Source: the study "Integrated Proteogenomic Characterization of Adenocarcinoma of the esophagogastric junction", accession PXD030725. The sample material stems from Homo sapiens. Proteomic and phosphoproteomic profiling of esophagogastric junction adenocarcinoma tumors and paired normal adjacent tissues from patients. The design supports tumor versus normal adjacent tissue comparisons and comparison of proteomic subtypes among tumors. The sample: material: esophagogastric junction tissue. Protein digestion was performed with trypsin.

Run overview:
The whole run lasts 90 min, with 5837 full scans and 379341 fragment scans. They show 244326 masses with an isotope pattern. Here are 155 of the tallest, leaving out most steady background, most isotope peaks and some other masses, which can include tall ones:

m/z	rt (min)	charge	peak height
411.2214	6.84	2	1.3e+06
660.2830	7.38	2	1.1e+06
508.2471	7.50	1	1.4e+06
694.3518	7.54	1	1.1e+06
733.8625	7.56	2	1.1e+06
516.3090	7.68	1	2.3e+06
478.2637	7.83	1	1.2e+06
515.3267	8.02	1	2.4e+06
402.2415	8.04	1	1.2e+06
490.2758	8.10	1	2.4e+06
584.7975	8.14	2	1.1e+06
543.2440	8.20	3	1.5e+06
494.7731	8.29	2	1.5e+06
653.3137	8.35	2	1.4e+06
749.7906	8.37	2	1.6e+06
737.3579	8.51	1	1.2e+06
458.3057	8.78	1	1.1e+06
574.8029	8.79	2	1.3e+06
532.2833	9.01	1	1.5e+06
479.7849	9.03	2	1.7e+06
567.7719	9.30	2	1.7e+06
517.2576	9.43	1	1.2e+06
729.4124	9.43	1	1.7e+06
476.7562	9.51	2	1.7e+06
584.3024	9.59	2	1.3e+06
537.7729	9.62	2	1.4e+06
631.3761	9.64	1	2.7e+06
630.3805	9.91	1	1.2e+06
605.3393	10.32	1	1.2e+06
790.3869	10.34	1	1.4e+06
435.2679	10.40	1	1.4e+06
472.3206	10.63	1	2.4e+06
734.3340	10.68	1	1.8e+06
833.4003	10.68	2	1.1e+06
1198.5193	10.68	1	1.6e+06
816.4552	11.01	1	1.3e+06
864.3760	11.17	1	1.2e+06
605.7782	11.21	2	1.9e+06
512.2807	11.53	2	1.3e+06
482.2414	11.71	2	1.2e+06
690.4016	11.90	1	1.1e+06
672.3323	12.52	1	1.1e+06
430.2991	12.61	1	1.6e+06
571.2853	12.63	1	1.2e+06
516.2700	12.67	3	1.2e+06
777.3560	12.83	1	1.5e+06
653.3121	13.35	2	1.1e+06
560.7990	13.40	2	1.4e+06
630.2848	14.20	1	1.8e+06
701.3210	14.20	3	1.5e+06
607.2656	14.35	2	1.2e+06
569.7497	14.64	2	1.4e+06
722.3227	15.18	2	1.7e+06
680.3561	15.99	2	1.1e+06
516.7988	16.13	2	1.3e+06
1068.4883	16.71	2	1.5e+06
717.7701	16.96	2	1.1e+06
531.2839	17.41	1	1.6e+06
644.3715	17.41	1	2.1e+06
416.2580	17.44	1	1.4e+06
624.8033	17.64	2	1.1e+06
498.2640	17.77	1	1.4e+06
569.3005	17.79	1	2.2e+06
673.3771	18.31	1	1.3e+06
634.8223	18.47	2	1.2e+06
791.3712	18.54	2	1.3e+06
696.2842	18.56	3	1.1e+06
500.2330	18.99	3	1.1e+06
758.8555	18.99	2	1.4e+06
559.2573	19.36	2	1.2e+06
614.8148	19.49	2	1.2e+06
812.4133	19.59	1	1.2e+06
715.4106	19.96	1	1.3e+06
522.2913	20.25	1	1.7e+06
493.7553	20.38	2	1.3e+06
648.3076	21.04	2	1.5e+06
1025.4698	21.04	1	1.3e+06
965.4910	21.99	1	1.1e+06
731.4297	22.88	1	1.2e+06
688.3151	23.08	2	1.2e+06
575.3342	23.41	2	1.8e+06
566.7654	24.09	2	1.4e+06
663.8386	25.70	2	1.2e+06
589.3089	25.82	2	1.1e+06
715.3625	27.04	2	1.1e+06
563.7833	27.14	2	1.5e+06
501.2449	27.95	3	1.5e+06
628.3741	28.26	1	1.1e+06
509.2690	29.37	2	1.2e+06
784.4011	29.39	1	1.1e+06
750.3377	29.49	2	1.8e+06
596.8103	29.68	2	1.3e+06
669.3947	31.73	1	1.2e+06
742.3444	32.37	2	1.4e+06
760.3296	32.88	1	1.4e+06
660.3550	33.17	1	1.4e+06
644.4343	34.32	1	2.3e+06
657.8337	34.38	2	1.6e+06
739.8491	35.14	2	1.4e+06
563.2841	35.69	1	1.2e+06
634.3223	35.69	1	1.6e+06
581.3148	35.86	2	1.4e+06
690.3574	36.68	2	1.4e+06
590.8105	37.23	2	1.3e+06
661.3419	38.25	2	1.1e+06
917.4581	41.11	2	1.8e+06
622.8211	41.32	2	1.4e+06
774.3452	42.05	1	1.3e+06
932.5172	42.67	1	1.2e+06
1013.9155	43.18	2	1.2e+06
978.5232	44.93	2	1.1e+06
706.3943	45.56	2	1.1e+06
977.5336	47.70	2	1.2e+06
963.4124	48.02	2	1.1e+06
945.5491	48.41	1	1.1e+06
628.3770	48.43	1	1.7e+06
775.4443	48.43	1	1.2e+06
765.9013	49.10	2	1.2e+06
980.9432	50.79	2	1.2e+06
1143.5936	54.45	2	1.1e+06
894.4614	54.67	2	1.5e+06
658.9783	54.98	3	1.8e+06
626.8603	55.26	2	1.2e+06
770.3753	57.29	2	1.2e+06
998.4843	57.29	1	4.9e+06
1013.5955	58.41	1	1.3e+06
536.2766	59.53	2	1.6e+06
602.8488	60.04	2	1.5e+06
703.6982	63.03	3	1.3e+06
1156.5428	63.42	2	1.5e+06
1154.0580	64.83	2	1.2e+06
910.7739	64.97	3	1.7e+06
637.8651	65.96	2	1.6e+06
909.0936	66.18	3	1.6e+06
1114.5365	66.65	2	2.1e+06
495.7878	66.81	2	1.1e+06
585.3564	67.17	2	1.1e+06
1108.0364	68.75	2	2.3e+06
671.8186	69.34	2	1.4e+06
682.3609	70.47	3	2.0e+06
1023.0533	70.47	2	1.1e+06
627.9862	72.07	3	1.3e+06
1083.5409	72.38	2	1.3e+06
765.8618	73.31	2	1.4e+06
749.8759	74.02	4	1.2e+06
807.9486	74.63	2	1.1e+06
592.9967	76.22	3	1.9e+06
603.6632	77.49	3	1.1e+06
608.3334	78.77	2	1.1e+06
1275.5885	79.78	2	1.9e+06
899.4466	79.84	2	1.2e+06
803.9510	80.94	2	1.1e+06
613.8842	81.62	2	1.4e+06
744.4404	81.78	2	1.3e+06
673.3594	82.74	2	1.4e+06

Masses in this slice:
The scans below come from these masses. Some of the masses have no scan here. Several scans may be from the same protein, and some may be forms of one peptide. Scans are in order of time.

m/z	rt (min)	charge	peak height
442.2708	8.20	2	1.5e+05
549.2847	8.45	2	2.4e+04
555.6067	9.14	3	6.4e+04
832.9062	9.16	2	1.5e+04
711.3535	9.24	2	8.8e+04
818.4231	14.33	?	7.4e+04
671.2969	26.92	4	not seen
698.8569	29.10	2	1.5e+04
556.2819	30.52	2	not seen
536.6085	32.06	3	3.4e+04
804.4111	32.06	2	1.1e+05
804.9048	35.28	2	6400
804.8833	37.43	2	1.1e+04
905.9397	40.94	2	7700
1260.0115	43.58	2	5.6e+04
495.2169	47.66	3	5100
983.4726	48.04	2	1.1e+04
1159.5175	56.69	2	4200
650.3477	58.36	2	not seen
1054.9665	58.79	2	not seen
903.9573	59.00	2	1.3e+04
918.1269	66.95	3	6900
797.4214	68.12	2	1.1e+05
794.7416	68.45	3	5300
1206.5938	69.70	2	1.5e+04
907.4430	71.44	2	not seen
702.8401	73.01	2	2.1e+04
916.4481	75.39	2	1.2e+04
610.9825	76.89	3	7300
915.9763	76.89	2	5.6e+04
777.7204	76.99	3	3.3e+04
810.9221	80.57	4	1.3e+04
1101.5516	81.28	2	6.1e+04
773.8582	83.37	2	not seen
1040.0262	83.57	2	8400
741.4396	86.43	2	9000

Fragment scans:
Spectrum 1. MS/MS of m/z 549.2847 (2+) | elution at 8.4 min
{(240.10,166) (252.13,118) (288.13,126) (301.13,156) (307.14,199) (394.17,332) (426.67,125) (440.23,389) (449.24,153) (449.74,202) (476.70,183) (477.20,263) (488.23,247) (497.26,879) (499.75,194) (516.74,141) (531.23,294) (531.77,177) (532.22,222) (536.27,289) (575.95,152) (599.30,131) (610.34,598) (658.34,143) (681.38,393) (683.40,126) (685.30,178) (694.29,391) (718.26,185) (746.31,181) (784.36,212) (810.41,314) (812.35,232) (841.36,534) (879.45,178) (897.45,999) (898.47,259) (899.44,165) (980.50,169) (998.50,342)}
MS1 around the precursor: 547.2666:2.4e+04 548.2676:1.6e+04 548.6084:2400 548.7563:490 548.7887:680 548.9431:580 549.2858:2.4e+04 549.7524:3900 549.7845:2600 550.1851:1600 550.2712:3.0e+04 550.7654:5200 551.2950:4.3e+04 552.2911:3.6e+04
Rank 1: VTSEALGHAGR
Posterior probability: 0.99
Protein: D-ribitol-5-phosphate cytidylyltransferase (CRPPA, A4D126)
Fragment assignments: 440.23 (y4), 497.26 (y5 +G), 610.34 (y6 +L), 681.38 (y7 +A), 810.41 (y8 +E), 897.45 (y9 +S), 998.50 (y10 +T), 499.75 (y10^2+), 488.23 (b5), 658.34 (b7 +LG), 879.45 (y9-18), 980.50 (y10-18)
Apparently also in the isolation window: EQFYHSC[Carbamidomethyl]K/2 at m/z 549.73, with 394.17 (y3), 531.23 (y4), 694.29 (y5), 841.36 (y6)

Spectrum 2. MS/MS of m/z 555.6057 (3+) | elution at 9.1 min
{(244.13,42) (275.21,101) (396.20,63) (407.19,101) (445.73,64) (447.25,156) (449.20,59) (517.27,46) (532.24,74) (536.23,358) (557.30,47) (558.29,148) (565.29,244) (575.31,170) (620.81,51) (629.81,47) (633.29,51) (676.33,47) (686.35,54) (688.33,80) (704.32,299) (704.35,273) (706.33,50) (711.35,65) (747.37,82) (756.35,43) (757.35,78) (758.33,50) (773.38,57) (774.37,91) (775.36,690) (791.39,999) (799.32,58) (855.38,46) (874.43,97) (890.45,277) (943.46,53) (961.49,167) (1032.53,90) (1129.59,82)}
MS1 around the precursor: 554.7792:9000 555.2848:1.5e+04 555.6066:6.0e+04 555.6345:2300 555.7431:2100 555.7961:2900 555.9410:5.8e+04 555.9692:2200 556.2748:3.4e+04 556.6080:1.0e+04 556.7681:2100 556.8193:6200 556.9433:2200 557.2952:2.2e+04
Rank 1: DKYEPAAVSEQGDKK
Posterior probability: 0.99
Protein: Sodium/potassium-transporting ATPase subunit alpha-1 (ATP1A1, P05023)
Fragment assignments: 275.21 (y2 +KK), 447.25 (y4 +GD), 575.31 (y5 +Q), 704.35 (y6 +E), 791.39 (y7 +S), 396.20 (y7^2+), 890.45 (y8 +V), 445.73 (y8^2+), 961.49 (y9 +A), 1032.53 (y10 +A), 1129.59 (y11 +P), 565.29 (y11^2+), 629.81 (y12^2+ +E), 711.35 (y13^2+ +Y), 517.27 (y14^3+ +K), 244.13 (b2 +DK), 407.19 (b3 +Y), 536.23 (b4 +E), 633.29 (b5 +P), 704.32 (b6 +A), 775.36 (b7 +A), 874.43 (b8 +V), 557.30 (y5-18), 558.29 (y5-17), 686.35 (y6-18), 773.38 (y7-18), 774.37 (y7-17), 620.81 (y12-18^2+), 757.35 (b7-18), 758.33 (b7-17), 943.46 (b9-18), 676.33 (a6), 747.37 (a7)

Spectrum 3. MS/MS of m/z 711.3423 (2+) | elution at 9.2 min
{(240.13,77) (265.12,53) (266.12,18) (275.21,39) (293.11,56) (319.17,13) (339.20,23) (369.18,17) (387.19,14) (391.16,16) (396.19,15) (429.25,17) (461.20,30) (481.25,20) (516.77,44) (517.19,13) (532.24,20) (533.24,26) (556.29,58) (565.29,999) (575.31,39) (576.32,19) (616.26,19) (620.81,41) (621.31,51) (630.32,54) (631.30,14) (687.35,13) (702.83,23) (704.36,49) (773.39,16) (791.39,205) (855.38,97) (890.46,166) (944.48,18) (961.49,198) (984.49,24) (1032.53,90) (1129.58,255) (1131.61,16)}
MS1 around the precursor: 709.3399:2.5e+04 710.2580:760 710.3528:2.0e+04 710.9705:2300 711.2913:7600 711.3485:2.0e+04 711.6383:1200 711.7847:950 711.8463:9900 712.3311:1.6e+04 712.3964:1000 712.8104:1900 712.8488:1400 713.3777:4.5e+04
Relative to scan 2, this peptide measures about 243.13 Da lighter. The peaks in common include scan 2's y6, y7, y7^2+, y8, y9, y10, y11 and y11^2+. Moved by the same mass: scan 2's b4 to 293.11 (b2 here), b6 to 461.20 (b4 here), b7 to 532.24 (b5 here), b8 to 631.30 (b6 here).
Rank 1: YEPAAVSEQGDKK
Posterior probability: 0.99
Protein: Sodium/potassium-transporting ATPase subunit alpha-1 (ATP1A1, P05023)
Fragment assignments: 275.21 (y2 +KK), 575.31 (y5 +QGD), 704.36 (y6 +E), 791.39 (y7 +S), 396.19 (y7^2+), 890.46 (y8 +V), 961.49 (y9 +A), 481.25 (y9^2+), 1032.53 (y10 +A), 516.77 (y10^2+), 1129.58 (y11 +P), 565.29 (y11^2+), 293.11 (b2 +YE), 461.20 (b4 +PA), 532.24 (b5 +A), 631.30 (b6 +V), 429.25 (y4-18), 773.39 (y7-18), 387.19 (y7-18^2+), 944.48 (y9-17), 556.29 (y11-18^2+), 620.81 (y12-18^2+), 621.31 (y12-17^2+), 265.12 (a2), 702.83 (parent-17^2+), 240.13 (int PAA), 339.20 (int PAAV), 369.18 (int EPAA)

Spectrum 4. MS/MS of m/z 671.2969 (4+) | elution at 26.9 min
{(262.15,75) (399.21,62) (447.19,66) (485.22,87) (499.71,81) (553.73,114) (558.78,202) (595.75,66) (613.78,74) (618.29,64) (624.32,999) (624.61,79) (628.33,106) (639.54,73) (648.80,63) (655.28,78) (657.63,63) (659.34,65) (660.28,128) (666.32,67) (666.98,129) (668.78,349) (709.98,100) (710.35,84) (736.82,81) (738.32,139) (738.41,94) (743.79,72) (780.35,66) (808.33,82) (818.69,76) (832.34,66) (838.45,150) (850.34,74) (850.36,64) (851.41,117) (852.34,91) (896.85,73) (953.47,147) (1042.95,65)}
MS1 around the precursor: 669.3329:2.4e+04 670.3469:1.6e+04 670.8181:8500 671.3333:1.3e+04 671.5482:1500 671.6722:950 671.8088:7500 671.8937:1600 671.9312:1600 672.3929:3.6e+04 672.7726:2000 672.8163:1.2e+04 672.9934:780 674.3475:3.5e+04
Rank 1: ETPNIC[Carbamidomethyl]PHSGENTEYDTIPHTNR
Posterior probability: 0.90
Protein: SLAM family member 7 (SLAMF7, Q9NQ25)
Fragment assignments: 624.32 (y5), 838.45 (y7 +TI), 953.47 (y8 +D), 558.78 (y9^2+ +Y), 709.98 (y18^3+), 613.78 (y21^4+ +PNI), 668.78 (b12^2+), 660.28 (b12-17^2+), 485.22 (int PNIC[Carbamidomethyl])

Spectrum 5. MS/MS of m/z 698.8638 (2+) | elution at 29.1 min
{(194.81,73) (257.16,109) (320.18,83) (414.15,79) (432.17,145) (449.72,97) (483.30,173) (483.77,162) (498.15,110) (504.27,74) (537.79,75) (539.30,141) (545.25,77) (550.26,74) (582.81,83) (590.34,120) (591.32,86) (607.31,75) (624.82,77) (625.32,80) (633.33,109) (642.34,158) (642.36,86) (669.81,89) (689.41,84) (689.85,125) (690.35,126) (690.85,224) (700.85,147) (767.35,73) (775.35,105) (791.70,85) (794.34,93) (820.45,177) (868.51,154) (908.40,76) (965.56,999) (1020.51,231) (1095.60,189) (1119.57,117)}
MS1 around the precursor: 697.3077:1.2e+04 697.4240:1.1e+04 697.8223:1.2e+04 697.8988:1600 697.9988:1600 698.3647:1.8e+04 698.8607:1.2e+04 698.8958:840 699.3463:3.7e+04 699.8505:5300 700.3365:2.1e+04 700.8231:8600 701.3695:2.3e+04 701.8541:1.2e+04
Rank 1: NTSEPQHLLVMK
Posterior probability: 0.99
Protein: Sodium/potassium-transporting ATPase subunit alpha-1 (ATP1A1, P05023)
Fragment assignments: 868.51 (y7), 965.56 (y8 +P), 591.32 (y10^2+ +SE), 432.17 (b4), 794.34 (b7 +PQH), 1020.51 (b9 +LL), 1119.57 (b10 +V), 539.30 (y9-17^2+), 582.81 (y10-17^2+), 633.33 (y11-17^2+), 414.15 (b4-18), 689.85 (parent-18^2+), 690.35 (parent-17^2+)

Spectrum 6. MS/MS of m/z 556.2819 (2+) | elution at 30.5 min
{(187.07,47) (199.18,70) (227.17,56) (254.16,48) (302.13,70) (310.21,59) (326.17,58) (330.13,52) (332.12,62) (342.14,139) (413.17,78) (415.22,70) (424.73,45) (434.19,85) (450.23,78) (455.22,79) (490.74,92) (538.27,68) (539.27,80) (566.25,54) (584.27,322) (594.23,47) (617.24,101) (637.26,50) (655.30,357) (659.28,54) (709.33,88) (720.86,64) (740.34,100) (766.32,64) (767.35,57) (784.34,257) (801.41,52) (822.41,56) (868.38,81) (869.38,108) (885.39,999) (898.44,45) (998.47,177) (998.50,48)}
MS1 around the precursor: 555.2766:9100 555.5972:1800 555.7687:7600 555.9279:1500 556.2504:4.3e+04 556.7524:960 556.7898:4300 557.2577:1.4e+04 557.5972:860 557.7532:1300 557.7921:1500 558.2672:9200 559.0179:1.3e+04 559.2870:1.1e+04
Rank 1: unassigned

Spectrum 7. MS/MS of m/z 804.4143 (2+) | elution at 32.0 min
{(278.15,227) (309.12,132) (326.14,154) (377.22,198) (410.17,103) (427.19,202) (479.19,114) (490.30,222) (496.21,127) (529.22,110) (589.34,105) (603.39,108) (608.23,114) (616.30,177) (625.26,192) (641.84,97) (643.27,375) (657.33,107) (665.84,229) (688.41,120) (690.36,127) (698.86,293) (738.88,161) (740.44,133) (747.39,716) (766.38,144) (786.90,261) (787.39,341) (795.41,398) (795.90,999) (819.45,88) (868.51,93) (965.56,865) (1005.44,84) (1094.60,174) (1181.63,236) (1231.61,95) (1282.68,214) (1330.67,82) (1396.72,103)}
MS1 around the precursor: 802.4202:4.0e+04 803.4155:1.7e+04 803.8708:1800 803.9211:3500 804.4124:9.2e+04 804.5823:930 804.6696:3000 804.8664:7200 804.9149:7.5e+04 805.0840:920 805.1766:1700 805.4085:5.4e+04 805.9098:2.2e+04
Compared with scan 5, this peptide measures about 211.10 Da heavier. The peaks in common include scan 5's y7 and y8. Moved by the same mass: scan 5's b4 to 643.27 (b6 here), b7 to 1005.44 (b9 here), b9 to 1231.61 (b11 here), b10 to 1330.67 (b12 here).
Rank 1: NPNTSEPQHLLVMK
Posterior probability: 0.99
Protein: Sodium/potassium-transporting ATPase subunit alpha-1 (ATP1A1, P05023)
Fragment assignments: 278.15 (y2 +MK), 377.22 (y3 +V), 490.30 (y4 +L), 603.39 (y5 +L), 740.44 (y6 +H), 868.51 (y7 +Q), 965.56 (y8 +P), 1094.60 (y9 +E), 1181.63 (y10 +S), 1282.68 (y11 +T), 641.84 (y11^2+), 1396.72 (y12 +N), 698.86 (y12^2+), 747.39 (y13^2+ +P), 326.14 (b3 +NPN), 427.19 (b4 +T), 643.27 (b6 +SE), 1005.44 (b9 +PQH), 1231.61 (b11 +LL), 616.30 (b11^2+), 1330.67 (b12 +V), 665.84 (b12^2+), 690.36 (y12-17^2+), 738.88 (y13-17^2+), 309.12 (b3-17), 410.17 (b4-17), 496.21 (b5-18), 625.26 (b6-18), 657.33 (b12-17^2+), 795.41 (parent-18^2+), 795.90 (parent-17^2+), 529.22 (int PNTSE), 589.34 (int PQHLL), 688.41 (int PQHLLV)

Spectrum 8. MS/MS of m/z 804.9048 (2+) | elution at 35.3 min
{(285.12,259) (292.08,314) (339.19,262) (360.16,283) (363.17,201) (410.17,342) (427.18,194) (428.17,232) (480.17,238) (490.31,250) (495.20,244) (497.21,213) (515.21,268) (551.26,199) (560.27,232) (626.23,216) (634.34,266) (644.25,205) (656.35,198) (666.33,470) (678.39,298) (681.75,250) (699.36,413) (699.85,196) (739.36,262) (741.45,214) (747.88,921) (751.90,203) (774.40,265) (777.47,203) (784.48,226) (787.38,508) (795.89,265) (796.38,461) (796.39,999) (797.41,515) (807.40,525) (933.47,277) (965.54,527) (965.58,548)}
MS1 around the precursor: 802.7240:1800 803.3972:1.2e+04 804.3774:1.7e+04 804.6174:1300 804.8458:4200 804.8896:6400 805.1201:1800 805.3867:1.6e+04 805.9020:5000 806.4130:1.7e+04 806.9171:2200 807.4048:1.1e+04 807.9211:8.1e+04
Relative to scan 7, the neutral mass is about 0.98 Da heavier. Shared peaks include scan 7's y4 and y8. Moved by the same mass, divided by the ion's charge: scan 7's b6 to 644.25, b12^2+ to 666.33, y12^2+ to 699.36, y13^2+ to 747.88.
Rank 1: NPN[Deamidated]TSEPQHLLVMK
Posterior probability: 0.55
Protein: Sodium/potassium-transporting ATPase subunit alpha-1 (ATP1A1, P05023), if the peptide is right
Fragment assignments: 490.31 (y4), 965.58 (y8), 699.36 (y12^2+), 747.88 (y13^2+ +P), 515.21 (b5), 644.25 (b6 +E), 666.33 (b12^2+), 739.36 (y13-17^2+), 410.17 (b4-18), 497.21 (b5-18), 626.23 (b6-18), 495.20 (b9-17^2+), 551.26 (b10-18^2+), 795.89 (parent-18^2+), 796.39 (parent-17^2+)

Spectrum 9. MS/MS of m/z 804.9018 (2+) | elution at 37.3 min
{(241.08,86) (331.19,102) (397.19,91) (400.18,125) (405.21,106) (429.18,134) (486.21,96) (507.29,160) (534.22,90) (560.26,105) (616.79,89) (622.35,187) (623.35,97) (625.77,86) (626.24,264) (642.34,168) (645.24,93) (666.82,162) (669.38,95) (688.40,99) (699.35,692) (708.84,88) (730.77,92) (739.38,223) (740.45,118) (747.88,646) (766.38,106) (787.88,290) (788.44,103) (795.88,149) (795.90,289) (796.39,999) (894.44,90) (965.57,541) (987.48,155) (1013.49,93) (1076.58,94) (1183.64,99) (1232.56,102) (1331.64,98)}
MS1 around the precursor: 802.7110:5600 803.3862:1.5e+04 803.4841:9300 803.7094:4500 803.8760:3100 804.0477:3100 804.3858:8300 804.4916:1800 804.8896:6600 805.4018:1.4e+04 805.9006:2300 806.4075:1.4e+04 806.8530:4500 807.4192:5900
Rank 1: NPN[Deamidated]TSEPQHLLVMK
Posterior probability: 0.35
Protein: Sodium/potassium-transporting ATPase subunit alpha-1 (ATP1A1, P05023), if the peptide is right
Fragment assignments: 740.45 (y6), 965.57 (y8 +PQ), 699.35 (y12^2+), 747.88 (y13^2+ +P), 560.26 (b10^2+), 616.79 (b11^2+ +L), 1331.64 (b12 +V), 1076.58 (y9-18), 739.38 (y13-17^2+), 626.24 (b6-18), 795.90 (parent-18^2+), 796.39 (parent-17^2+)

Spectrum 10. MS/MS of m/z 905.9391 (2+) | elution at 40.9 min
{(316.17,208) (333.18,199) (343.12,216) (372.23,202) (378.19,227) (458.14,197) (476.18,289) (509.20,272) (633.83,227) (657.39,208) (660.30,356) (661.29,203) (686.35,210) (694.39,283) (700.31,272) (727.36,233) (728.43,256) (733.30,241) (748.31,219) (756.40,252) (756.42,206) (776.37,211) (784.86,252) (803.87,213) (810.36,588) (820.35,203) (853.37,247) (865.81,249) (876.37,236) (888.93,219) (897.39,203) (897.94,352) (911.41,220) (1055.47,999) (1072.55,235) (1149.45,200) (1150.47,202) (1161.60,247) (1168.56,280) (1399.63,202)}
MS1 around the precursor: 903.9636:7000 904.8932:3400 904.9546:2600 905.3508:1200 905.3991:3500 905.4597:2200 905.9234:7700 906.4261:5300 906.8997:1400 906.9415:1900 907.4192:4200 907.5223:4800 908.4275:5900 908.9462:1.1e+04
Rank 1: LEAVETLGSTSTIC[Carbamidomethyl]SDK
Posterior probability: 0.85
Protein: Sodium/potassium-transporting ATPase subunit alpha-1 (ATP1A1, P05023) (or a close relative)
Fragment assignments: 509.20 (y4), 810.36 (y7 +STI), 911.41 (y8 +T), 1055.47 (y10 +GS), 1168.56 (y11 +L), 756.42 (b7), 776.37 (y15-17^2+), 476.18 (int IC[Carbamidomethyl]SD)

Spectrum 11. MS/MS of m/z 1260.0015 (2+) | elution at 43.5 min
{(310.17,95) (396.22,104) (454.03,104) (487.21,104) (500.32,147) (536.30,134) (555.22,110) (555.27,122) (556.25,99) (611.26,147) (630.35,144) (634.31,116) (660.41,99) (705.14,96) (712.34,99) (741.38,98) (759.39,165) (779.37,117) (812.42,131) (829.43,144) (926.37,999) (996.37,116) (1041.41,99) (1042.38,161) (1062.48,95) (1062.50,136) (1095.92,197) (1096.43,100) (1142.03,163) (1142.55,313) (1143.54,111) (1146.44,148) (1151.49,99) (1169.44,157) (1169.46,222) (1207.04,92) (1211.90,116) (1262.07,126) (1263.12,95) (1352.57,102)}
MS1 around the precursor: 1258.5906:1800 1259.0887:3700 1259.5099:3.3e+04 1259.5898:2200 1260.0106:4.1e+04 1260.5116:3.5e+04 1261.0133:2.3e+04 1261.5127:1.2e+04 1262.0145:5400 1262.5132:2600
Rank 1: YHFEC[Carbamidomethyl]SSEEQC[Carbamidomethyl]QEWMEALR
Posterior probability: 0.60
Alternative assignments: EVVSLTEAC[Carbamidomethyl]C[Carbamidomethyl]AEGADPDC[Carbamidomethyl]YDTR as its M+1 isotope (confidence 0.15)
Protein: Pleckstrin homology domain-containing family J member 1 (PLEKHJ1, Q9NW61), if the peptide is right
Fragment assignments for the leading candidate: 1062.50 (y8), 1169.44 (b9), 1169.46 (y18-18^2+)

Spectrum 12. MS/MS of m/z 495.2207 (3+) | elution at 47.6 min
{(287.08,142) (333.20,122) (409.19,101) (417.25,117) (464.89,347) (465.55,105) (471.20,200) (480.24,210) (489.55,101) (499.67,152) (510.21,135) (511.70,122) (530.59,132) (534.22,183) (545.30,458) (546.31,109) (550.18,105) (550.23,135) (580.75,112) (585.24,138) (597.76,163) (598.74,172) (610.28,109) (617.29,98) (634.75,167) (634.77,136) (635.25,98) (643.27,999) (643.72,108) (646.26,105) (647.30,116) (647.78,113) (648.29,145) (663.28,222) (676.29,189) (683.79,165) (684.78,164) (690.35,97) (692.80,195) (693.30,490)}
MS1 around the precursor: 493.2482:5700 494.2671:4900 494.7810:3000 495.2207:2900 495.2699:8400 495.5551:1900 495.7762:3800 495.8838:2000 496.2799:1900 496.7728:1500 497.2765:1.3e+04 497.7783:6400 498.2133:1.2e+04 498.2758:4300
Rank 1: unknown

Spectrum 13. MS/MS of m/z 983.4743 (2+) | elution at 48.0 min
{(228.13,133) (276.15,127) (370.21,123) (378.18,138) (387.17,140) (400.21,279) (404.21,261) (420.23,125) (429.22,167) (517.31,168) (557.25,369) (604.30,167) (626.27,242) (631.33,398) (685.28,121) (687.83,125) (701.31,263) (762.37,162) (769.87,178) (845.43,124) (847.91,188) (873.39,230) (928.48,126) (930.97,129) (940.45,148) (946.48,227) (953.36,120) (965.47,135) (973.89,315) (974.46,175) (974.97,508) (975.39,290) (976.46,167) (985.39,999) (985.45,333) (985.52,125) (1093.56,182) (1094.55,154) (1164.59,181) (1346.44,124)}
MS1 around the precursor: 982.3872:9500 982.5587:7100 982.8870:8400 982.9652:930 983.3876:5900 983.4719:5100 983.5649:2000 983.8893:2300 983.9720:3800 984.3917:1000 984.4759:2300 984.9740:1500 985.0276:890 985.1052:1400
Rank 1: AAEGVESGTAFSDINLQEK
Posterior probability: 0.99
Protein: CXXC motif containing zinc binding protein (CZIB, Q9NWV4)
Fragment assignments: 276.15 (y2 +EK), 404.21 (y3 +Q), 517.31 (y4 +L), 631.33 (y5 +N), 946.48 (y8 +SDI), 1093.56 (y9 +F), 1164.59 (y10 +A), 769.87 (y14^2+), 847.91 (y16^2+ +GV), 557.25 (b6), 701.31 (b8 +SG), 873.39 (b10 +TA), 928.48 (y8-18), 626.27 (b7-18), 974.46 (parent-18^2+), 974.97 (parent-17^2+)

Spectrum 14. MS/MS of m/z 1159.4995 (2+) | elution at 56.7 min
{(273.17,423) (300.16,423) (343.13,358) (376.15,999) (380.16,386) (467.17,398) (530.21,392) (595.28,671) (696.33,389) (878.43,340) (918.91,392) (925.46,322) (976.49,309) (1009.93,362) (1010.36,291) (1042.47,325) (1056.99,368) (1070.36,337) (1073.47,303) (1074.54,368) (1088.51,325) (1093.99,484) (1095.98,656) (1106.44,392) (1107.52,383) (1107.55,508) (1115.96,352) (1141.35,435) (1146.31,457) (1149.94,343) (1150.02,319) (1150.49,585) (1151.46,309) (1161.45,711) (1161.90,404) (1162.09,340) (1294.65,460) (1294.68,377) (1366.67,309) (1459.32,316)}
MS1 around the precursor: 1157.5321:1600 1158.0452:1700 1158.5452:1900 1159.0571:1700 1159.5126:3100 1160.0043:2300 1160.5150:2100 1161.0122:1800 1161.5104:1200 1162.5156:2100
Rank 1: WIN[Deamidated]DVEDSYGQQWTYEQR
Posterior probability: 0.20
Alternative assignments: WINDVEDSYGQQWTYEQR as its M+1 isotope (confidence 0.10); WINDVEDSYGQ[Deamidated]QWTYEQR (confidence 0.05)
Protein: Sodium/potassium-transporting ATPase subunit alpha-1 (ATP1A1, P05023), if the peptide is right
Fragment assignments for the leading candidate: 595.28 (y4), 696.33 (y5 +T), 1009.93 (y16^2+), 530.21 (b4), 1106.44 (b9-17), 1150.49 (parent-18^2+)

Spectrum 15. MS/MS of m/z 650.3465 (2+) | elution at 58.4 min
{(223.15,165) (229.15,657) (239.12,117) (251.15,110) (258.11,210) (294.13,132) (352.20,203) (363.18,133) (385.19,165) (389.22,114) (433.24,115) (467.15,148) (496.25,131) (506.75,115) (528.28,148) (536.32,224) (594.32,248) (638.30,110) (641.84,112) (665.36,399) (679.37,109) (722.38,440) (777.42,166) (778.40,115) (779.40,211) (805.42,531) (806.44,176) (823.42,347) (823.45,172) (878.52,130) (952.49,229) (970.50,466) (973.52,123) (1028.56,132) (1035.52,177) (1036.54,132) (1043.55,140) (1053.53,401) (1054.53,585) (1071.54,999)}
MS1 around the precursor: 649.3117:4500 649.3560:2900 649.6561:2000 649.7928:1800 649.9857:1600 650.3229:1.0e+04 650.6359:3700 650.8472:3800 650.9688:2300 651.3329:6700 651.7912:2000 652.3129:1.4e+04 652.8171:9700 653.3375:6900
Rank 1: LHTLAEGTFTPL
Posterior probability: 0.99
Protein: Immunoglobulin superfamily containing leucine-rich repeat protein (ISLR, O14498)
Fragment assignments: 229.15 (y2 +PL), 251.15 (b2 +LH), 352.20 (b3 +T), 536.32 (b5 +LA), 665.36 (b6 +E), 722.38 (b7 +G), 823.42 (b8 +T), 970.50 (b9 +F), 1071.54 (b10 +T), 805.42 (b8-18), 952.49 (b9-18), 1053.53 (b10-18), 223.15 (a2), 1043.55 (a10), 641.84 (parent-17^2+), 258.11 (int AEG)

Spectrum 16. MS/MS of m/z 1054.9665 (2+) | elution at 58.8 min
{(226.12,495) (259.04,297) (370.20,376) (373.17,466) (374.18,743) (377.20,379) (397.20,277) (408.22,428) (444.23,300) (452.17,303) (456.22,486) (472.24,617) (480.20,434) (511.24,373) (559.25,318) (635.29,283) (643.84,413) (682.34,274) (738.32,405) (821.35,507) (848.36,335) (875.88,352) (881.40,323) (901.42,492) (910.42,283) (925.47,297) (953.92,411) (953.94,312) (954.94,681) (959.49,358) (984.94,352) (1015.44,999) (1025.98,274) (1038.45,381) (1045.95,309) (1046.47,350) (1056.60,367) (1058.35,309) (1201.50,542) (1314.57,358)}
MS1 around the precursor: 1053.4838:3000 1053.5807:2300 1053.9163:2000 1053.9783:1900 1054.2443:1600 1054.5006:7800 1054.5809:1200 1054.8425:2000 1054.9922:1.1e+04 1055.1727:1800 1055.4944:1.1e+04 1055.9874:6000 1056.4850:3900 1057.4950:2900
Rank 1: DSLGVYC[Carbamidomethyl]IDAYNETMTEK
Posterior probability: 0.90
Protein: TRPM8 channel-associated factor 1 (TCAF1, Q9Y4C2)
Fragment assignments: 377.20 (y3 +TEK), 1015.44 (y8), 1201.50 (y10 +DA), 1314.57 (y11 +I), 953.94 (y16^2+), 373.17 (b4), 472.24 (b5 +V), 1045.95 (parent-18^2+), 1046.47 (parent-17^2+)

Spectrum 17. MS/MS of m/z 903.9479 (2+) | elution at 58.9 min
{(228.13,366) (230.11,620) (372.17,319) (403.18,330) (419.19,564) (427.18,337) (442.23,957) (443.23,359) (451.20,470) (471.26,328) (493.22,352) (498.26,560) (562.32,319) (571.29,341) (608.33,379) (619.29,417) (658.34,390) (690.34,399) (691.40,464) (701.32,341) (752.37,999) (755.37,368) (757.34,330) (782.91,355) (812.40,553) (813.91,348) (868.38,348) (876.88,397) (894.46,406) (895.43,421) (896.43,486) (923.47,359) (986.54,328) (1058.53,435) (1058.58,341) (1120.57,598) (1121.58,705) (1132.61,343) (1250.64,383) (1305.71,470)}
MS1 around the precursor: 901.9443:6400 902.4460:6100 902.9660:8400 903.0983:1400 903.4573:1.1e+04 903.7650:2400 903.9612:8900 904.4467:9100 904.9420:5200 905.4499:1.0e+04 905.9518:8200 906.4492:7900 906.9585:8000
Rank 1: unknown

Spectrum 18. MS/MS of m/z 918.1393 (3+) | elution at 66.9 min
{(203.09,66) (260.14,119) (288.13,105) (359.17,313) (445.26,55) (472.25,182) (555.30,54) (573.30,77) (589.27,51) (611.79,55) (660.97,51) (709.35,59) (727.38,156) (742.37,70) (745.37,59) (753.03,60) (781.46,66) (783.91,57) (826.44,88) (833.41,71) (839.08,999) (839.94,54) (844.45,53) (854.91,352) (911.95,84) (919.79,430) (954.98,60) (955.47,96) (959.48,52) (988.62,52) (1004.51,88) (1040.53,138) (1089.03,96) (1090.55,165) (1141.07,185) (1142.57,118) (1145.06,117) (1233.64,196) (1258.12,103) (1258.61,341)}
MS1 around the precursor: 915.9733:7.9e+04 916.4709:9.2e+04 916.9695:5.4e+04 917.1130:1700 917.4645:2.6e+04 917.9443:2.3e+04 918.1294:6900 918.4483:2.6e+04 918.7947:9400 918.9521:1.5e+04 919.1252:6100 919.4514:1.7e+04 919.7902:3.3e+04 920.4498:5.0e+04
Rank 1: TWALTTAVSIPEQDNIAC[Carbamidomethyl]TSPHVLK
Posterior probability: 0.90
Protein: Immunoglobulin superfamily containing leucine-rich repeat protein (ISLR, O14498)
Fragment assignments: 781.46 (y7), 854.91 (y15^2+), 954.98 (y17^2+ +SI), 1004.51 (y18^2+ +V), 1090.55 (y20^2+ +TA), 1141.07 (y21^2+ +T), 288.13 (b2 +TW), 359.17 (b3 +A), 472.25 (b4 +L), 573.30 (b5 +T), 745.37 (b7 +TA), 844.45 (b8 +V), 555.30 (b5-18), 727.38 (b7-18), 826.44 (b8-18), 260.14 (a2)

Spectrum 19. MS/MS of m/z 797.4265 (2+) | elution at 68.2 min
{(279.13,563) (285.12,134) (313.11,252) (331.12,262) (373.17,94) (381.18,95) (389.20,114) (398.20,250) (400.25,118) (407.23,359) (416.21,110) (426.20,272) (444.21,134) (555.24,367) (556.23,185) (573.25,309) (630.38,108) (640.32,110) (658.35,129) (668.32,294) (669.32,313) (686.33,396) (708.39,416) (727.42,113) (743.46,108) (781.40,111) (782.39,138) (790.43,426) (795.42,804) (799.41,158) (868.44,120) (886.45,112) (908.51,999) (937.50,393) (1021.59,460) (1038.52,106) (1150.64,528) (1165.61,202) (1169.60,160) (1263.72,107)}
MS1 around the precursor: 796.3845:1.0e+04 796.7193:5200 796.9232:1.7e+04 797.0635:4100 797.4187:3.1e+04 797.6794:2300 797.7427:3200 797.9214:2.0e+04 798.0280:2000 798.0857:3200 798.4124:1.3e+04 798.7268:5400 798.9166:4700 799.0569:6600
Rank 1: ENSIEILSSTIKPY
Posterior probability: 0.99
Protein: CXXC motif containing zinc binding protein (CZIB, Q9NWV4)
Fragment assignments: 279.13 (y2 +PY), 407.23 (y3 +K), 708.39 (y6 +STI), 795.42 (y7 +S), 908.51 (y8 +L), 1021.59 (y9 +I), 1150.64 (y10 +E), 1263.72 (y11 +I), 331.12 (b3 +ENS), 444.21 (b4 +I), 573.25 (b5 +E), 686.33 (b6 +I), 799.41 (b7 +L), 886.45 (b8 +S), 389.20 (y7-18^2+), 313.11 (b3-18), 426.20 (b4-18), 555.24 (b5-18), 556.23 (b5-17), 668.32 (b6-18), 781.40 (b7-18), 782.39 (b7-17), 868.44 (b8-18), 1169.60 (b11-18), 416.21 (a4)

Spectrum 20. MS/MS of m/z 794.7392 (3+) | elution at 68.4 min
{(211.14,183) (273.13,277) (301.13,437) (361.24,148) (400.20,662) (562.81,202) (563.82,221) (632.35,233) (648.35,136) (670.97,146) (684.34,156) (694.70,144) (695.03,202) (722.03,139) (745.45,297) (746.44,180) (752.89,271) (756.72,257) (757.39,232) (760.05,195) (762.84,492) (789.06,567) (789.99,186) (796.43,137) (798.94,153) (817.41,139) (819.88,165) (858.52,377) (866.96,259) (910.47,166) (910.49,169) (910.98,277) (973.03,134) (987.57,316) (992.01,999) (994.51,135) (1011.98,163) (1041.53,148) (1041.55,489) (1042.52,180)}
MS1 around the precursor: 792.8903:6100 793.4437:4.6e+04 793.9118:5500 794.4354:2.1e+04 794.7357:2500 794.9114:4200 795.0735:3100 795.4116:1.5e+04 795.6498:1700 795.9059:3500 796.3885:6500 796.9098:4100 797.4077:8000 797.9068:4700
Rank 1: NWVYSHDGVSLHELLAAELTK
Posterior probability: 0.99
Protein: Frataxin, mitochondrial (FXN, Q16595)
Fragment assignments: 361.24 (y3 +LTK), 632.35 (y6 +AAE), 745.45 (y7 +L), 858.52 (y8 +L), 987.57 (y9 +E), 562.81 (y10^2+ +H), 866.96 (y16^2+), 910.47 (y17^2+ +S), 992.01 (y18^2+ +Y), 1041.55 (y19^2+ +V), 694.70 (y19^3+), 756.72 (y20^3+ +W), 301.13 (b2 +NW), 400.20 (b3 +V), 762.84 (b13^2+), 273.13 (a2), 789.06 (parent-17^3+), 695.03 (y19^3+ isotope)

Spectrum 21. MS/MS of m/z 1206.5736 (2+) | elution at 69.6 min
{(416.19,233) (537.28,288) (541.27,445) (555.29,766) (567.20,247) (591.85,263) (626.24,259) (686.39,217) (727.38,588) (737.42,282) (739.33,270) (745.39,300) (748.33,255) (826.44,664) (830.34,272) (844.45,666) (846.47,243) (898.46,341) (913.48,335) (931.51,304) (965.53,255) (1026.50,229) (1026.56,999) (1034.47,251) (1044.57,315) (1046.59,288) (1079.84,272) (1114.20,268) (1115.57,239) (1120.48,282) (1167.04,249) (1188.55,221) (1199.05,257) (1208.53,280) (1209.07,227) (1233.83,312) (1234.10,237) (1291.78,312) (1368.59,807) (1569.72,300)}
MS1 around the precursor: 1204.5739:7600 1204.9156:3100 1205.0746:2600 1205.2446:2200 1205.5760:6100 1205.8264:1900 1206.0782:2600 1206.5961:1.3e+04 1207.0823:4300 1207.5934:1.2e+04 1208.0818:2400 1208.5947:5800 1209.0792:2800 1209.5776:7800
Rank 1: TWALTTAVSIPEQDNIAC[Carbamidomethyl]TSPH
Posterior probability: 0.60
Protein: Immunoglobulin superfamily containing leucine-rich repeat protein (ISLR, O14498), if the peptide is right
Fragment assignments: 1368.59 (y12), 745.39 (b7), 844.45 (b8 +V), 1044.57 (b10 +SI), 555.29 (b5-18), 727.38 (b7-18), 826.44 (b8-18), 913.48 (b9-18), 1026.56 (b10-18)

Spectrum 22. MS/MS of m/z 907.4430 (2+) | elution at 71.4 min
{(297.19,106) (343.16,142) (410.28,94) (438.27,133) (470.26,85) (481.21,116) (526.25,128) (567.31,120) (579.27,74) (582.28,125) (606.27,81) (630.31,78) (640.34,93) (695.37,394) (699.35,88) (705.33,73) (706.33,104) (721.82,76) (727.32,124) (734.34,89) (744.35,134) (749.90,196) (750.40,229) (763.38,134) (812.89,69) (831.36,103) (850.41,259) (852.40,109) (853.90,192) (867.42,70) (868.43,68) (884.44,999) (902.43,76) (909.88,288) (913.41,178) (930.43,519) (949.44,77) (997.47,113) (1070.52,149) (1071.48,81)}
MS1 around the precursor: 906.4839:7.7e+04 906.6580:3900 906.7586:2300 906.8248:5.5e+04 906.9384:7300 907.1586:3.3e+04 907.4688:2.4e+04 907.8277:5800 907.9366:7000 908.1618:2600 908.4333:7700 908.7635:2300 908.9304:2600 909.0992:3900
Rank 1: VNESSLNWPQLENIGN
Posterior probability: 0.90
Protein: Calponin-3 (CNN3, Q15417)
Fragment assignments: 884.44 (y8), 1070.52 (y9 +W), 343.16 (b3 +VNE), 630.31 (b6 +SSL), 744.35 (b7 +N), 930.43 (b8 +W), 867.42 (y8-17), 727.32 (b7-17), 902.43 (a8), 470.26 (int LENI), 695.37 (int PQLENI)

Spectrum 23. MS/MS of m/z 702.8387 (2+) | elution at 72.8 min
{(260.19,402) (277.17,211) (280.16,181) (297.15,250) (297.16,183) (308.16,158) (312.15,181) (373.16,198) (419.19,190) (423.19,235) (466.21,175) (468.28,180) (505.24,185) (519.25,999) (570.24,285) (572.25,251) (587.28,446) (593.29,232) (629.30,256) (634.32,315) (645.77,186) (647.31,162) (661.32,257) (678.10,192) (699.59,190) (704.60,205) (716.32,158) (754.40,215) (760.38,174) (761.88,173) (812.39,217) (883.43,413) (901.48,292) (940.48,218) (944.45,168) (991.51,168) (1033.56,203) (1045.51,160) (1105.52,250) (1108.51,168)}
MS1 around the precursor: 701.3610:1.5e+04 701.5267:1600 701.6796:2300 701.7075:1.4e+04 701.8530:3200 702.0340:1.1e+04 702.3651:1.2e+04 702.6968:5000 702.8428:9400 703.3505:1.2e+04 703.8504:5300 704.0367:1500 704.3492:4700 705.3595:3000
Rank 1: GLEPVDFQPQAGF
Posterior probability: 0.70
Protein: CXXC motif containing zinc binding protein (CZIB, Q9NWV4), if the peptide is right
Fragment assignments: 519.25 (y5), 647.31 (y6 +Q), 1105.52 (y10), 593.29 (b6-18)

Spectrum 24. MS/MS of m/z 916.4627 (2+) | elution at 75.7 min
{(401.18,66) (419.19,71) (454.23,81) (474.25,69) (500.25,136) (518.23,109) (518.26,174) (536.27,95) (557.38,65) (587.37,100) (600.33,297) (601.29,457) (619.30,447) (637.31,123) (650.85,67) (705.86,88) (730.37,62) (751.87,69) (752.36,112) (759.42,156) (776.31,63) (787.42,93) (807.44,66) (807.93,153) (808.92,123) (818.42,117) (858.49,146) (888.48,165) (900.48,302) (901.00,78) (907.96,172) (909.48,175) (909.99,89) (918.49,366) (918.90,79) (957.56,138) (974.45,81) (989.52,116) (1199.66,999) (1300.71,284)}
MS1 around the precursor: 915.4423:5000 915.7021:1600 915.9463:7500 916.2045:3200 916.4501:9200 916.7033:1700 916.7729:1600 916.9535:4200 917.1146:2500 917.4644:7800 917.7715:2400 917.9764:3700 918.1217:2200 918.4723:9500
Rank 1: MSIN[Deamidated]AEEVVVGDLVEVK
Posterior probability: 0.85
Protein: Sodium/potassium-transporting ATPase subunit alpha-1 (ATP1A1, P05023)
Fragment assignments: 587.37 (y5), 759.42 (y7 +GD), 858.49 (y8 +V), 957.56 (y9 +V), 807.44 (y15^2+), 518.23 (b5), 776.31 (b7 +EE), 974.45 (b9 +VV), 907.96 (parent-17^2+)

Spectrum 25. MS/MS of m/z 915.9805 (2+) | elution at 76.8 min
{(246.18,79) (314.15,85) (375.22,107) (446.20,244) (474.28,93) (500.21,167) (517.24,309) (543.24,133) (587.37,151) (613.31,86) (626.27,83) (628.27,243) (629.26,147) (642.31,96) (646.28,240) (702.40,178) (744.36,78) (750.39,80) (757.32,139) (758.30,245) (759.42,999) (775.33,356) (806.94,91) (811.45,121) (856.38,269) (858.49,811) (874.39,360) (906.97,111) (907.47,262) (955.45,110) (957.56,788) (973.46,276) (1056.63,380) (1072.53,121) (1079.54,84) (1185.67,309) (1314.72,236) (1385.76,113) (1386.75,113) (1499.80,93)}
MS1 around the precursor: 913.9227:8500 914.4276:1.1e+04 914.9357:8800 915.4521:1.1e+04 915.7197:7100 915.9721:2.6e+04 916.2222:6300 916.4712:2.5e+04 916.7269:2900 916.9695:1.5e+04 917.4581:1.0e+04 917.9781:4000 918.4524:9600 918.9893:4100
Against scan 24, this peptide measures about 0.96 Da lighter. The peaks in common include that scan's y5, y7, y8 and y9. Moved by the same mass: that scan's b9 to 973.46.
Rank 1: MSINAEEVVVGDLVEVK
Posterior probability: 0.99
Protein: Sodium/potassium-transporting ATPase subunit alpha-1 (ATP1A1, P05023)
Fragment assignments: 375.22 (y3 +EVK), 474.28 (y4 +V), 587.37 (y5 +L), 702.40 (y6 +D), 759.42 (y7 +G), 858.49 (y8 +V), 957.56 (y9 +V), 1056.63 (y10 +V), 1185.67 (y11 +E), 1314.72 (y12 +E), 1385.76 (y13 +A), 1499.80 (y14 +N), 750.39 (y14^2+), 806.94 (y15^2+ +I), 446.20 (b4), 517.24 (b5 +A), 646.28 (b6 +E), 775.33 (b7 +E), 874.39 (b8 +V), 973.46 (b9 +V), 1072.53 (b10 +V), 314.15 (b3-18), 500.21 (b5-17), 628.27 (b6-18), 629.26 (b6-17), 757.32 (b7-18), 758.30 (b7-17), 856.38 (b8-18), 955.45 (b9-18), 906.97 (parent-18^2+), 907.47 (parent-17^2+), 1386.75 (y13 isotope)

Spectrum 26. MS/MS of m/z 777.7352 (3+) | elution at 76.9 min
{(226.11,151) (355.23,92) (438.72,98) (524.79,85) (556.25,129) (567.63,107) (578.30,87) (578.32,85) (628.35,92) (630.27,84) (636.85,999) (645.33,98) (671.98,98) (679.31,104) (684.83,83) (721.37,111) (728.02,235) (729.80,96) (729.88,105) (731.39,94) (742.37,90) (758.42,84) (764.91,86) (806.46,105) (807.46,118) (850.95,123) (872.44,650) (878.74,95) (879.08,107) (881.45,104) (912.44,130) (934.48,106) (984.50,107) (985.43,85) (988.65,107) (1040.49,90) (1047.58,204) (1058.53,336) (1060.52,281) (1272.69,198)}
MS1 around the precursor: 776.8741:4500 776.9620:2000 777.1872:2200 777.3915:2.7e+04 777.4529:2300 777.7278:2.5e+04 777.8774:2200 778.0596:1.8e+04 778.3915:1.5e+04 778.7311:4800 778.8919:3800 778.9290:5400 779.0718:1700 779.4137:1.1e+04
Rank 1: KVNESSLNWPQLENIGNFIK as its M+1 isotope
Posterior probability: 0.80
Protein: Calponin-3 (CNN3, Q15417), if the peptide is right
Fragment assignments: 578.32 (y5), 934.48 (y8 +ENI), 1047.58 (y9 +L), 1272.69 (y11 +PQ), 636.85 (y11^2+), 729.88 (y12^2+ +W), 645.33 (b6), 758.42 (b7 +L), 872.44 (b8 +N), 1058.53 (b9 +W), 578.30 (b10^2+ +P), 628.35 (y11-17^2+), 721.37 (y12-17^2+)

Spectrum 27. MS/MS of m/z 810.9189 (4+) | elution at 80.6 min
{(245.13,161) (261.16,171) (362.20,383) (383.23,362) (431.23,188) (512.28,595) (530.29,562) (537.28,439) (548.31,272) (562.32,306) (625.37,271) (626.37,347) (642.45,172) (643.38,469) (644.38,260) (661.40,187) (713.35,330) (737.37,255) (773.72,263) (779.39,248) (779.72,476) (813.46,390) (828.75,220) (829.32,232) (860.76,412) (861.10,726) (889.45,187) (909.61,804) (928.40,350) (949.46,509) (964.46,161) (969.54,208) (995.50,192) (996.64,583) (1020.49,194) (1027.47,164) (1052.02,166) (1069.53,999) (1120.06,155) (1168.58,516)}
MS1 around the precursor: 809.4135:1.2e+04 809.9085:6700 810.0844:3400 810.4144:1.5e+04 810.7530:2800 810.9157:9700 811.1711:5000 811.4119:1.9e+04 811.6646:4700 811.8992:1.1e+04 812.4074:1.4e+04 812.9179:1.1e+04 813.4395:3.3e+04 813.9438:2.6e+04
Rank 1: IFTLSVPFPTPLEAEIAHGSLAPDAEPHQR
Posterior probability: 0.90
Protein: EKC/KEOPS complex subunit LAGE3 (LAGE3, Q14657)
Fragment assignments: 537.28 (y4), 737.37 (y6 +AE), 949.46 (y8 +PD), 1020.49 (y9 +A), 964.46 (y18^2+), 1069.53 (y20^2+ +PL), 713.35 (y20^3+), 1120.06 (y21^2+ +T), 1168.58 (y22^2+ +P), 779.39 (y22^3+), 860.76 (y24^3+ +PF), 261.16 (b2 +IF), 362.20 (b3 +T), 562.32 (b5 +LS), 661.40 (b6 +V), 643.38 (b6-18), 245.13 (int PF), 431.23 (int SVPF), 779.72 (y22^3+ isotope), 861.10 (y24^3+ isotope)

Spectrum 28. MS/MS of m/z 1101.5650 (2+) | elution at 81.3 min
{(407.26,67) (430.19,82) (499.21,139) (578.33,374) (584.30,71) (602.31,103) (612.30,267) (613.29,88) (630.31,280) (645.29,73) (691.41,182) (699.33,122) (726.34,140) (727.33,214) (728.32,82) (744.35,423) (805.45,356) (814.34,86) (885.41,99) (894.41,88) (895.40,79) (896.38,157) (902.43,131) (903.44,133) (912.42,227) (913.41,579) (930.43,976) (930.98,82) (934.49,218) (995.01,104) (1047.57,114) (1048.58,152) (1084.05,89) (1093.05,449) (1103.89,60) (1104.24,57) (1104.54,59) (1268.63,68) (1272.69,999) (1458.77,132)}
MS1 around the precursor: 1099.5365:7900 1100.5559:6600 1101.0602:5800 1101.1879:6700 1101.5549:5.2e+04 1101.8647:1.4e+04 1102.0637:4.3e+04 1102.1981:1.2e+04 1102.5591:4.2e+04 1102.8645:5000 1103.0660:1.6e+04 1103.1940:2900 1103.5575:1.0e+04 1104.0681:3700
Against scan 22, the neutral mass is about 388.24 Da heavier. Recurring here: that scan's b6, b7 and b8. Shifted by that mass: scan 22's y8 to 1272.69 (y11 here), y9 to 1458.77 (y12 here).
Rank 1: VNESSLNWPQLENIGNFIK
Posterior probability: 0.99
Protein: Calponin-3 (CNN3, Q15417)
Fragment assignments: 407.26 (y3 +FIK), 578.33 (y5 +GN), 691.41 (y6 +I), 805.45 (y7 +N), 934.49 (y8 +E), 1047.57 (y9 +L), 1272.69 (y11 +PQ), 1458.77 (y12 +W), 995.01 (y17^2+), 430.19 (b4), 630.31 (b6 +SL), 744.35 (b7 +N), 930.43 (b8 +W), 1268.63 (b11 +PQL), 499.21 (b5-18), 612.30 (b6-18), 726.34 (b7-18), 727.33 (b7-17), 912.42 (b8-18), 913.41 (b8-17), 602.31 (a6), 1093.05 (parent-17^2+)

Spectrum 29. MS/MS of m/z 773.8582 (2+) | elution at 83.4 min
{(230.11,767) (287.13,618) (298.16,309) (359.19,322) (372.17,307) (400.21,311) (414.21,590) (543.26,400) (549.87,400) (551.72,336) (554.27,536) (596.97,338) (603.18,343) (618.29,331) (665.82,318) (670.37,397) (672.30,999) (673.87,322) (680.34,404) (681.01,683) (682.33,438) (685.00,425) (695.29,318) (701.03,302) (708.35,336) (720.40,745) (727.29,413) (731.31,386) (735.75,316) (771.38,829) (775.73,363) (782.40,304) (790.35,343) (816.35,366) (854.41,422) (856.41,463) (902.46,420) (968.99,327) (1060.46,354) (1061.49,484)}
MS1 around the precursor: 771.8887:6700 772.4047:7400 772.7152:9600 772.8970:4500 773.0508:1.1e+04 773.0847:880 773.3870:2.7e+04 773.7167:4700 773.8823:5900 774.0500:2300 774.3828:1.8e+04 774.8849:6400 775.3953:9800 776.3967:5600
Rank 1: NWIEEVTGMSIGPN
Posterior probability: 0.99
Protein: Calponin-3 (CNN3, Q15417)
Fragment assignments: 230.11 (y2 +PN), 287.13 (y3 +G), 400.21 (y4 +I), 618.29 (y6 +MS), 414.21 (b3 +NWI), 543.26 (b4 +E), 672.30 (b5 +E), 1060.46 (b9), 854.41 (b7-18), 372.17 (int IEE)

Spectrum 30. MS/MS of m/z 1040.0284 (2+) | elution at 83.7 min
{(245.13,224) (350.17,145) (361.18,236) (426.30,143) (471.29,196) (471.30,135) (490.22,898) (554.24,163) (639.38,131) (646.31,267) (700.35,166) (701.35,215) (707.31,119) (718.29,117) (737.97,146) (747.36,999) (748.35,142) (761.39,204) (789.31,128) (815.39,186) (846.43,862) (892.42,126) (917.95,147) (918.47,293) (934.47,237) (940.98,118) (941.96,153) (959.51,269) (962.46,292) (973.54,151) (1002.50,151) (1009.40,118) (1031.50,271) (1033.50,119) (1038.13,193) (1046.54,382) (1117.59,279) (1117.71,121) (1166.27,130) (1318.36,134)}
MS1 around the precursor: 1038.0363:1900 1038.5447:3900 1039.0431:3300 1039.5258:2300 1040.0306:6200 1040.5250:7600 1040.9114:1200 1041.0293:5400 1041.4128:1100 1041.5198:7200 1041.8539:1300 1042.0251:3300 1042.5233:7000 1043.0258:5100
Rank 1: MILLDDNFASIVTGVEEGR
Posterior probability: 0.99
Protein: Sodium/potassium-transporting ATPase subunit alpha-1 (ATP1A1, P05023) (or a close relative)
Fragment assignments: 361.18 (y3 +EGR), 490.22 (y4 +E), 646.31 (y6 +GV), 747.36 (y7 +T), 846.43 (y8 +V), 959.51 (y9 +I), 1046.54 (y10 +S), 1117.59 (y11 +A), 917.95 (y17^2+), 245.13 (b2 +MI), 471.30 (b4 +LL), 701.35 (b6 +DD), 815.39 (b7 +N), 962.46 (b8 +F), 1033.50 (b9 +A), 1031.50 (parent-17^2+)

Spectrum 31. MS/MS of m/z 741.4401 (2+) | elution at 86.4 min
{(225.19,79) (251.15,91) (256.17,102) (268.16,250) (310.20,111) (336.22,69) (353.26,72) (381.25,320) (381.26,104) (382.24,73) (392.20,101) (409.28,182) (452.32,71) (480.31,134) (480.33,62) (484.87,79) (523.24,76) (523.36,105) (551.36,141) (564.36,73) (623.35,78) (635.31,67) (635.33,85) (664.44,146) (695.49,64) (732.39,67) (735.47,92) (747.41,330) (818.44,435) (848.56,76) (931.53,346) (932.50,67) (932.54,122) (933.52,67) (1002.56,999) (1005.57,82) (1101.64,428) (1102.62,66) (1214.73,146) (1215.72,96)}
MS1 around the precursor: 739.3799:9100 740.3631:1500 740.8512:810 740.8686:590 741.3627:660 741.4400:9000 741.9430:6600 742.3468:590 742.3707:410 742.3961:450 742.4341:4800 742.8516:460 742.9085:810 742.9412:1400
Rank 1: APVLVALALIEGGMK
Posterior probability: 0.99
Protein: Protein tyrosine phosphatase type IVA 1 (PTP4A1, Q93096)
Fragment assignments: 392.20 (y4), 747.41 (y7 +LIE), 818.44 (y8 +A), 931.53 (y9 +L), 1002.56 (y10 +A), 1101.64 (y11 +V), 1214.73 (y12 +L), 268.16 (b3 +APV), 381.25 (b4 +L), 480.31 (b5 +V), 551.36 (b6 +A), 664.44 (b7 +L), 735.47 (b8 +A), 848.56 (b9 +L), 353.26 (a4), 523.36 (a6), 256.17 (int ALA), 409.28 (int PVLV)

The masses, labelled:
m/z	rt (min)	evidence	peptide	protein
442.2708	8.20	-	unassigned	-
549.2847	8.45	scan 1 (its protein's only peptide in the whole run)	VTSEALGHAGR	CRPPA (rests on one peptide)
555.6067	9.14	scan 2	DKYEPAAVSEQGDKK	ATP1A1
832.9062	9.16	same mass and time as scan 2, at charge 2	DKYEPAAVSEQGDKK	ATP1A1
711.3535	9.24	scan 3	YEPAAVSEQGDKK	ATP1A1
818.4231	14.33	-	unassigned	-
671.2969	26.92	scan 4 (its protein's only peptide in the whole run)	ETPNIC[Carbamidomethyl]PHSGENTEYDTIPHTNR	SLAMF7 (rests on one peptide)
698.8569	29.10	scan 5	NTSEPQHLLVMK	ATP1A1
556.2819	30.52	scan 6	unassigned	-
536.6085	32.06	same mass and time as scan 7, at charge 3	NPNTSEPQHLLVMK	ATP1A1
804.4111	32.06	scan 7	NPNTSEPQHLLVMK	ATP1A1
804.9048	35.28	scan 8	NPN[Deamidated]TSEPQHLLVMK (uncertain)	ATP1A1, if the peptide is right
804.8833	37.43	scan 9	NPN[Deamidated]TSEPQHLLVMK (only a guess)	ATP1A1, if the peptide is right
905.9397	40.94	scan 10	LEAVETLGSTSTIC[Carbamidomethyl]SDK	ATP1A1 (or a close relative)
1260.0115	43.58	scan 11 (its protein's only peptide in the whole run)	YHFEC[Carbamidomethyl]SSEEQC[Carbamidomethyl]QEWMEALR (uncertain)	PLEKHJ1, if the peptide is right (rests on one peptide)
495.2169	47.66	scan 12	unassigned	-
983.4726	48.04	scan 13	AAEGVESGTAFSDINLQEK	CZIB
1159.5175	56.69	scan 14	WIN[Deamidated]DVEDSYGQQWTYEQR (only a guess)	ATP1A1, if the peptide is right
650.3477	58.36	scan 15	LHTLAEGTFTPL	ISLR
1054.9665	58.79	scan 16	DSLGVYC[Carbamidomethyl]IDAYNETMTEK	TCAF1
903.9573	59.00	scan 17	unassigned	-
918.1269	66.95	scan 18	TWALTTAVSIPEQDNIAC[Carbamidomethyl]TSPHVLK	ISLR
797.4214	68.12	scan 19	ENSIEILSSTIKPY	CZIB
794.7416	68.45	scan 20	NWVYSHDGVSLHELLAAELTK	FXN
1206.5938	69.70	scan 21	TWALTTAVSIPEQDNIAC[Carbamidomethyl]TSPH (uncertain)	ISLR, if the peptide is right
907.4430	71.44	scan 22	VNESSLNWPQLENIGN	CNN3
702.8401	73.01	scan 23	GLEPVDFQPQAGF (uncertain)	CZIB, if the peptide is right
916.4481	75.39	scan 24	MSIN[Deamidated]AEEVVVGDLVEVK	ATP1A1
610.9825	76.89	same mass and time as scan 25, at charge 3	MSINAEEVVVGDLVEVK	ATP1A1
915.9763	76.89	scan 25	MSINAEEVVVGDLVEVK	ATP1A1
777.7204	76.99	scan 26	KVNESSLNWPQLENIGNFIK as its M+1 isotope (uncertain)	CNN3, if the peptide is right
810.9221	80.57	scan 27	IFTLSVPFPTPLEAEIAHGSLAPDAEPHQR	LAGE3
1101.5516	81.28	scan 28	VNESSLNWPQLENIGNFIK	CNN3
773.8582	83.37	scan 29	NWIEEVTGMSIGPN	CNN3
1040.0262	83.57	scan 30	MILLDDNFASIVTGVEEGR	ATP1A1 (or a close relative)
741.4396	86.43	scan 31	APVLVALALIEGGMK	PTP4A1

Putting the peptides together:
- Scans 2, 3, 5, 7, 10, 24, 25 and 30: 7 peptides of Sodium/potassium-transporting ATPase subunit alpha-1 (ATP1A1, P05023). These scans cover residues 8-22, 178-194, 361-377, 495-508 and 748-766 of its 1023 residues. 2 of the peptides could also come from a close relative. Scans 8, 9 and 14 may belong here too.
- Scans 13 and 19: 2 peptides of CXXC motif containing zinc binding protein (CZIB, Q9NWV4). These scans cover residues 73-86 and 117-135 of its 160 residues. Scan 23 may belong here too.
- Scans 15 and 18: 2 peptides of Immunoglobulin superfamily containing leucine-rich repeat protein (ISLR, O14498). These scans cover residues 158-169 and 193-217 of its 428 residues. Scan 21 may belong here too.
- Scans 22, 28 and 29: 3 peptides of Calponin-3 (CNN3, Q15417). These scans cover residues 34-47 and 73-91 of its 329 residues. Scan 26 may belong here too.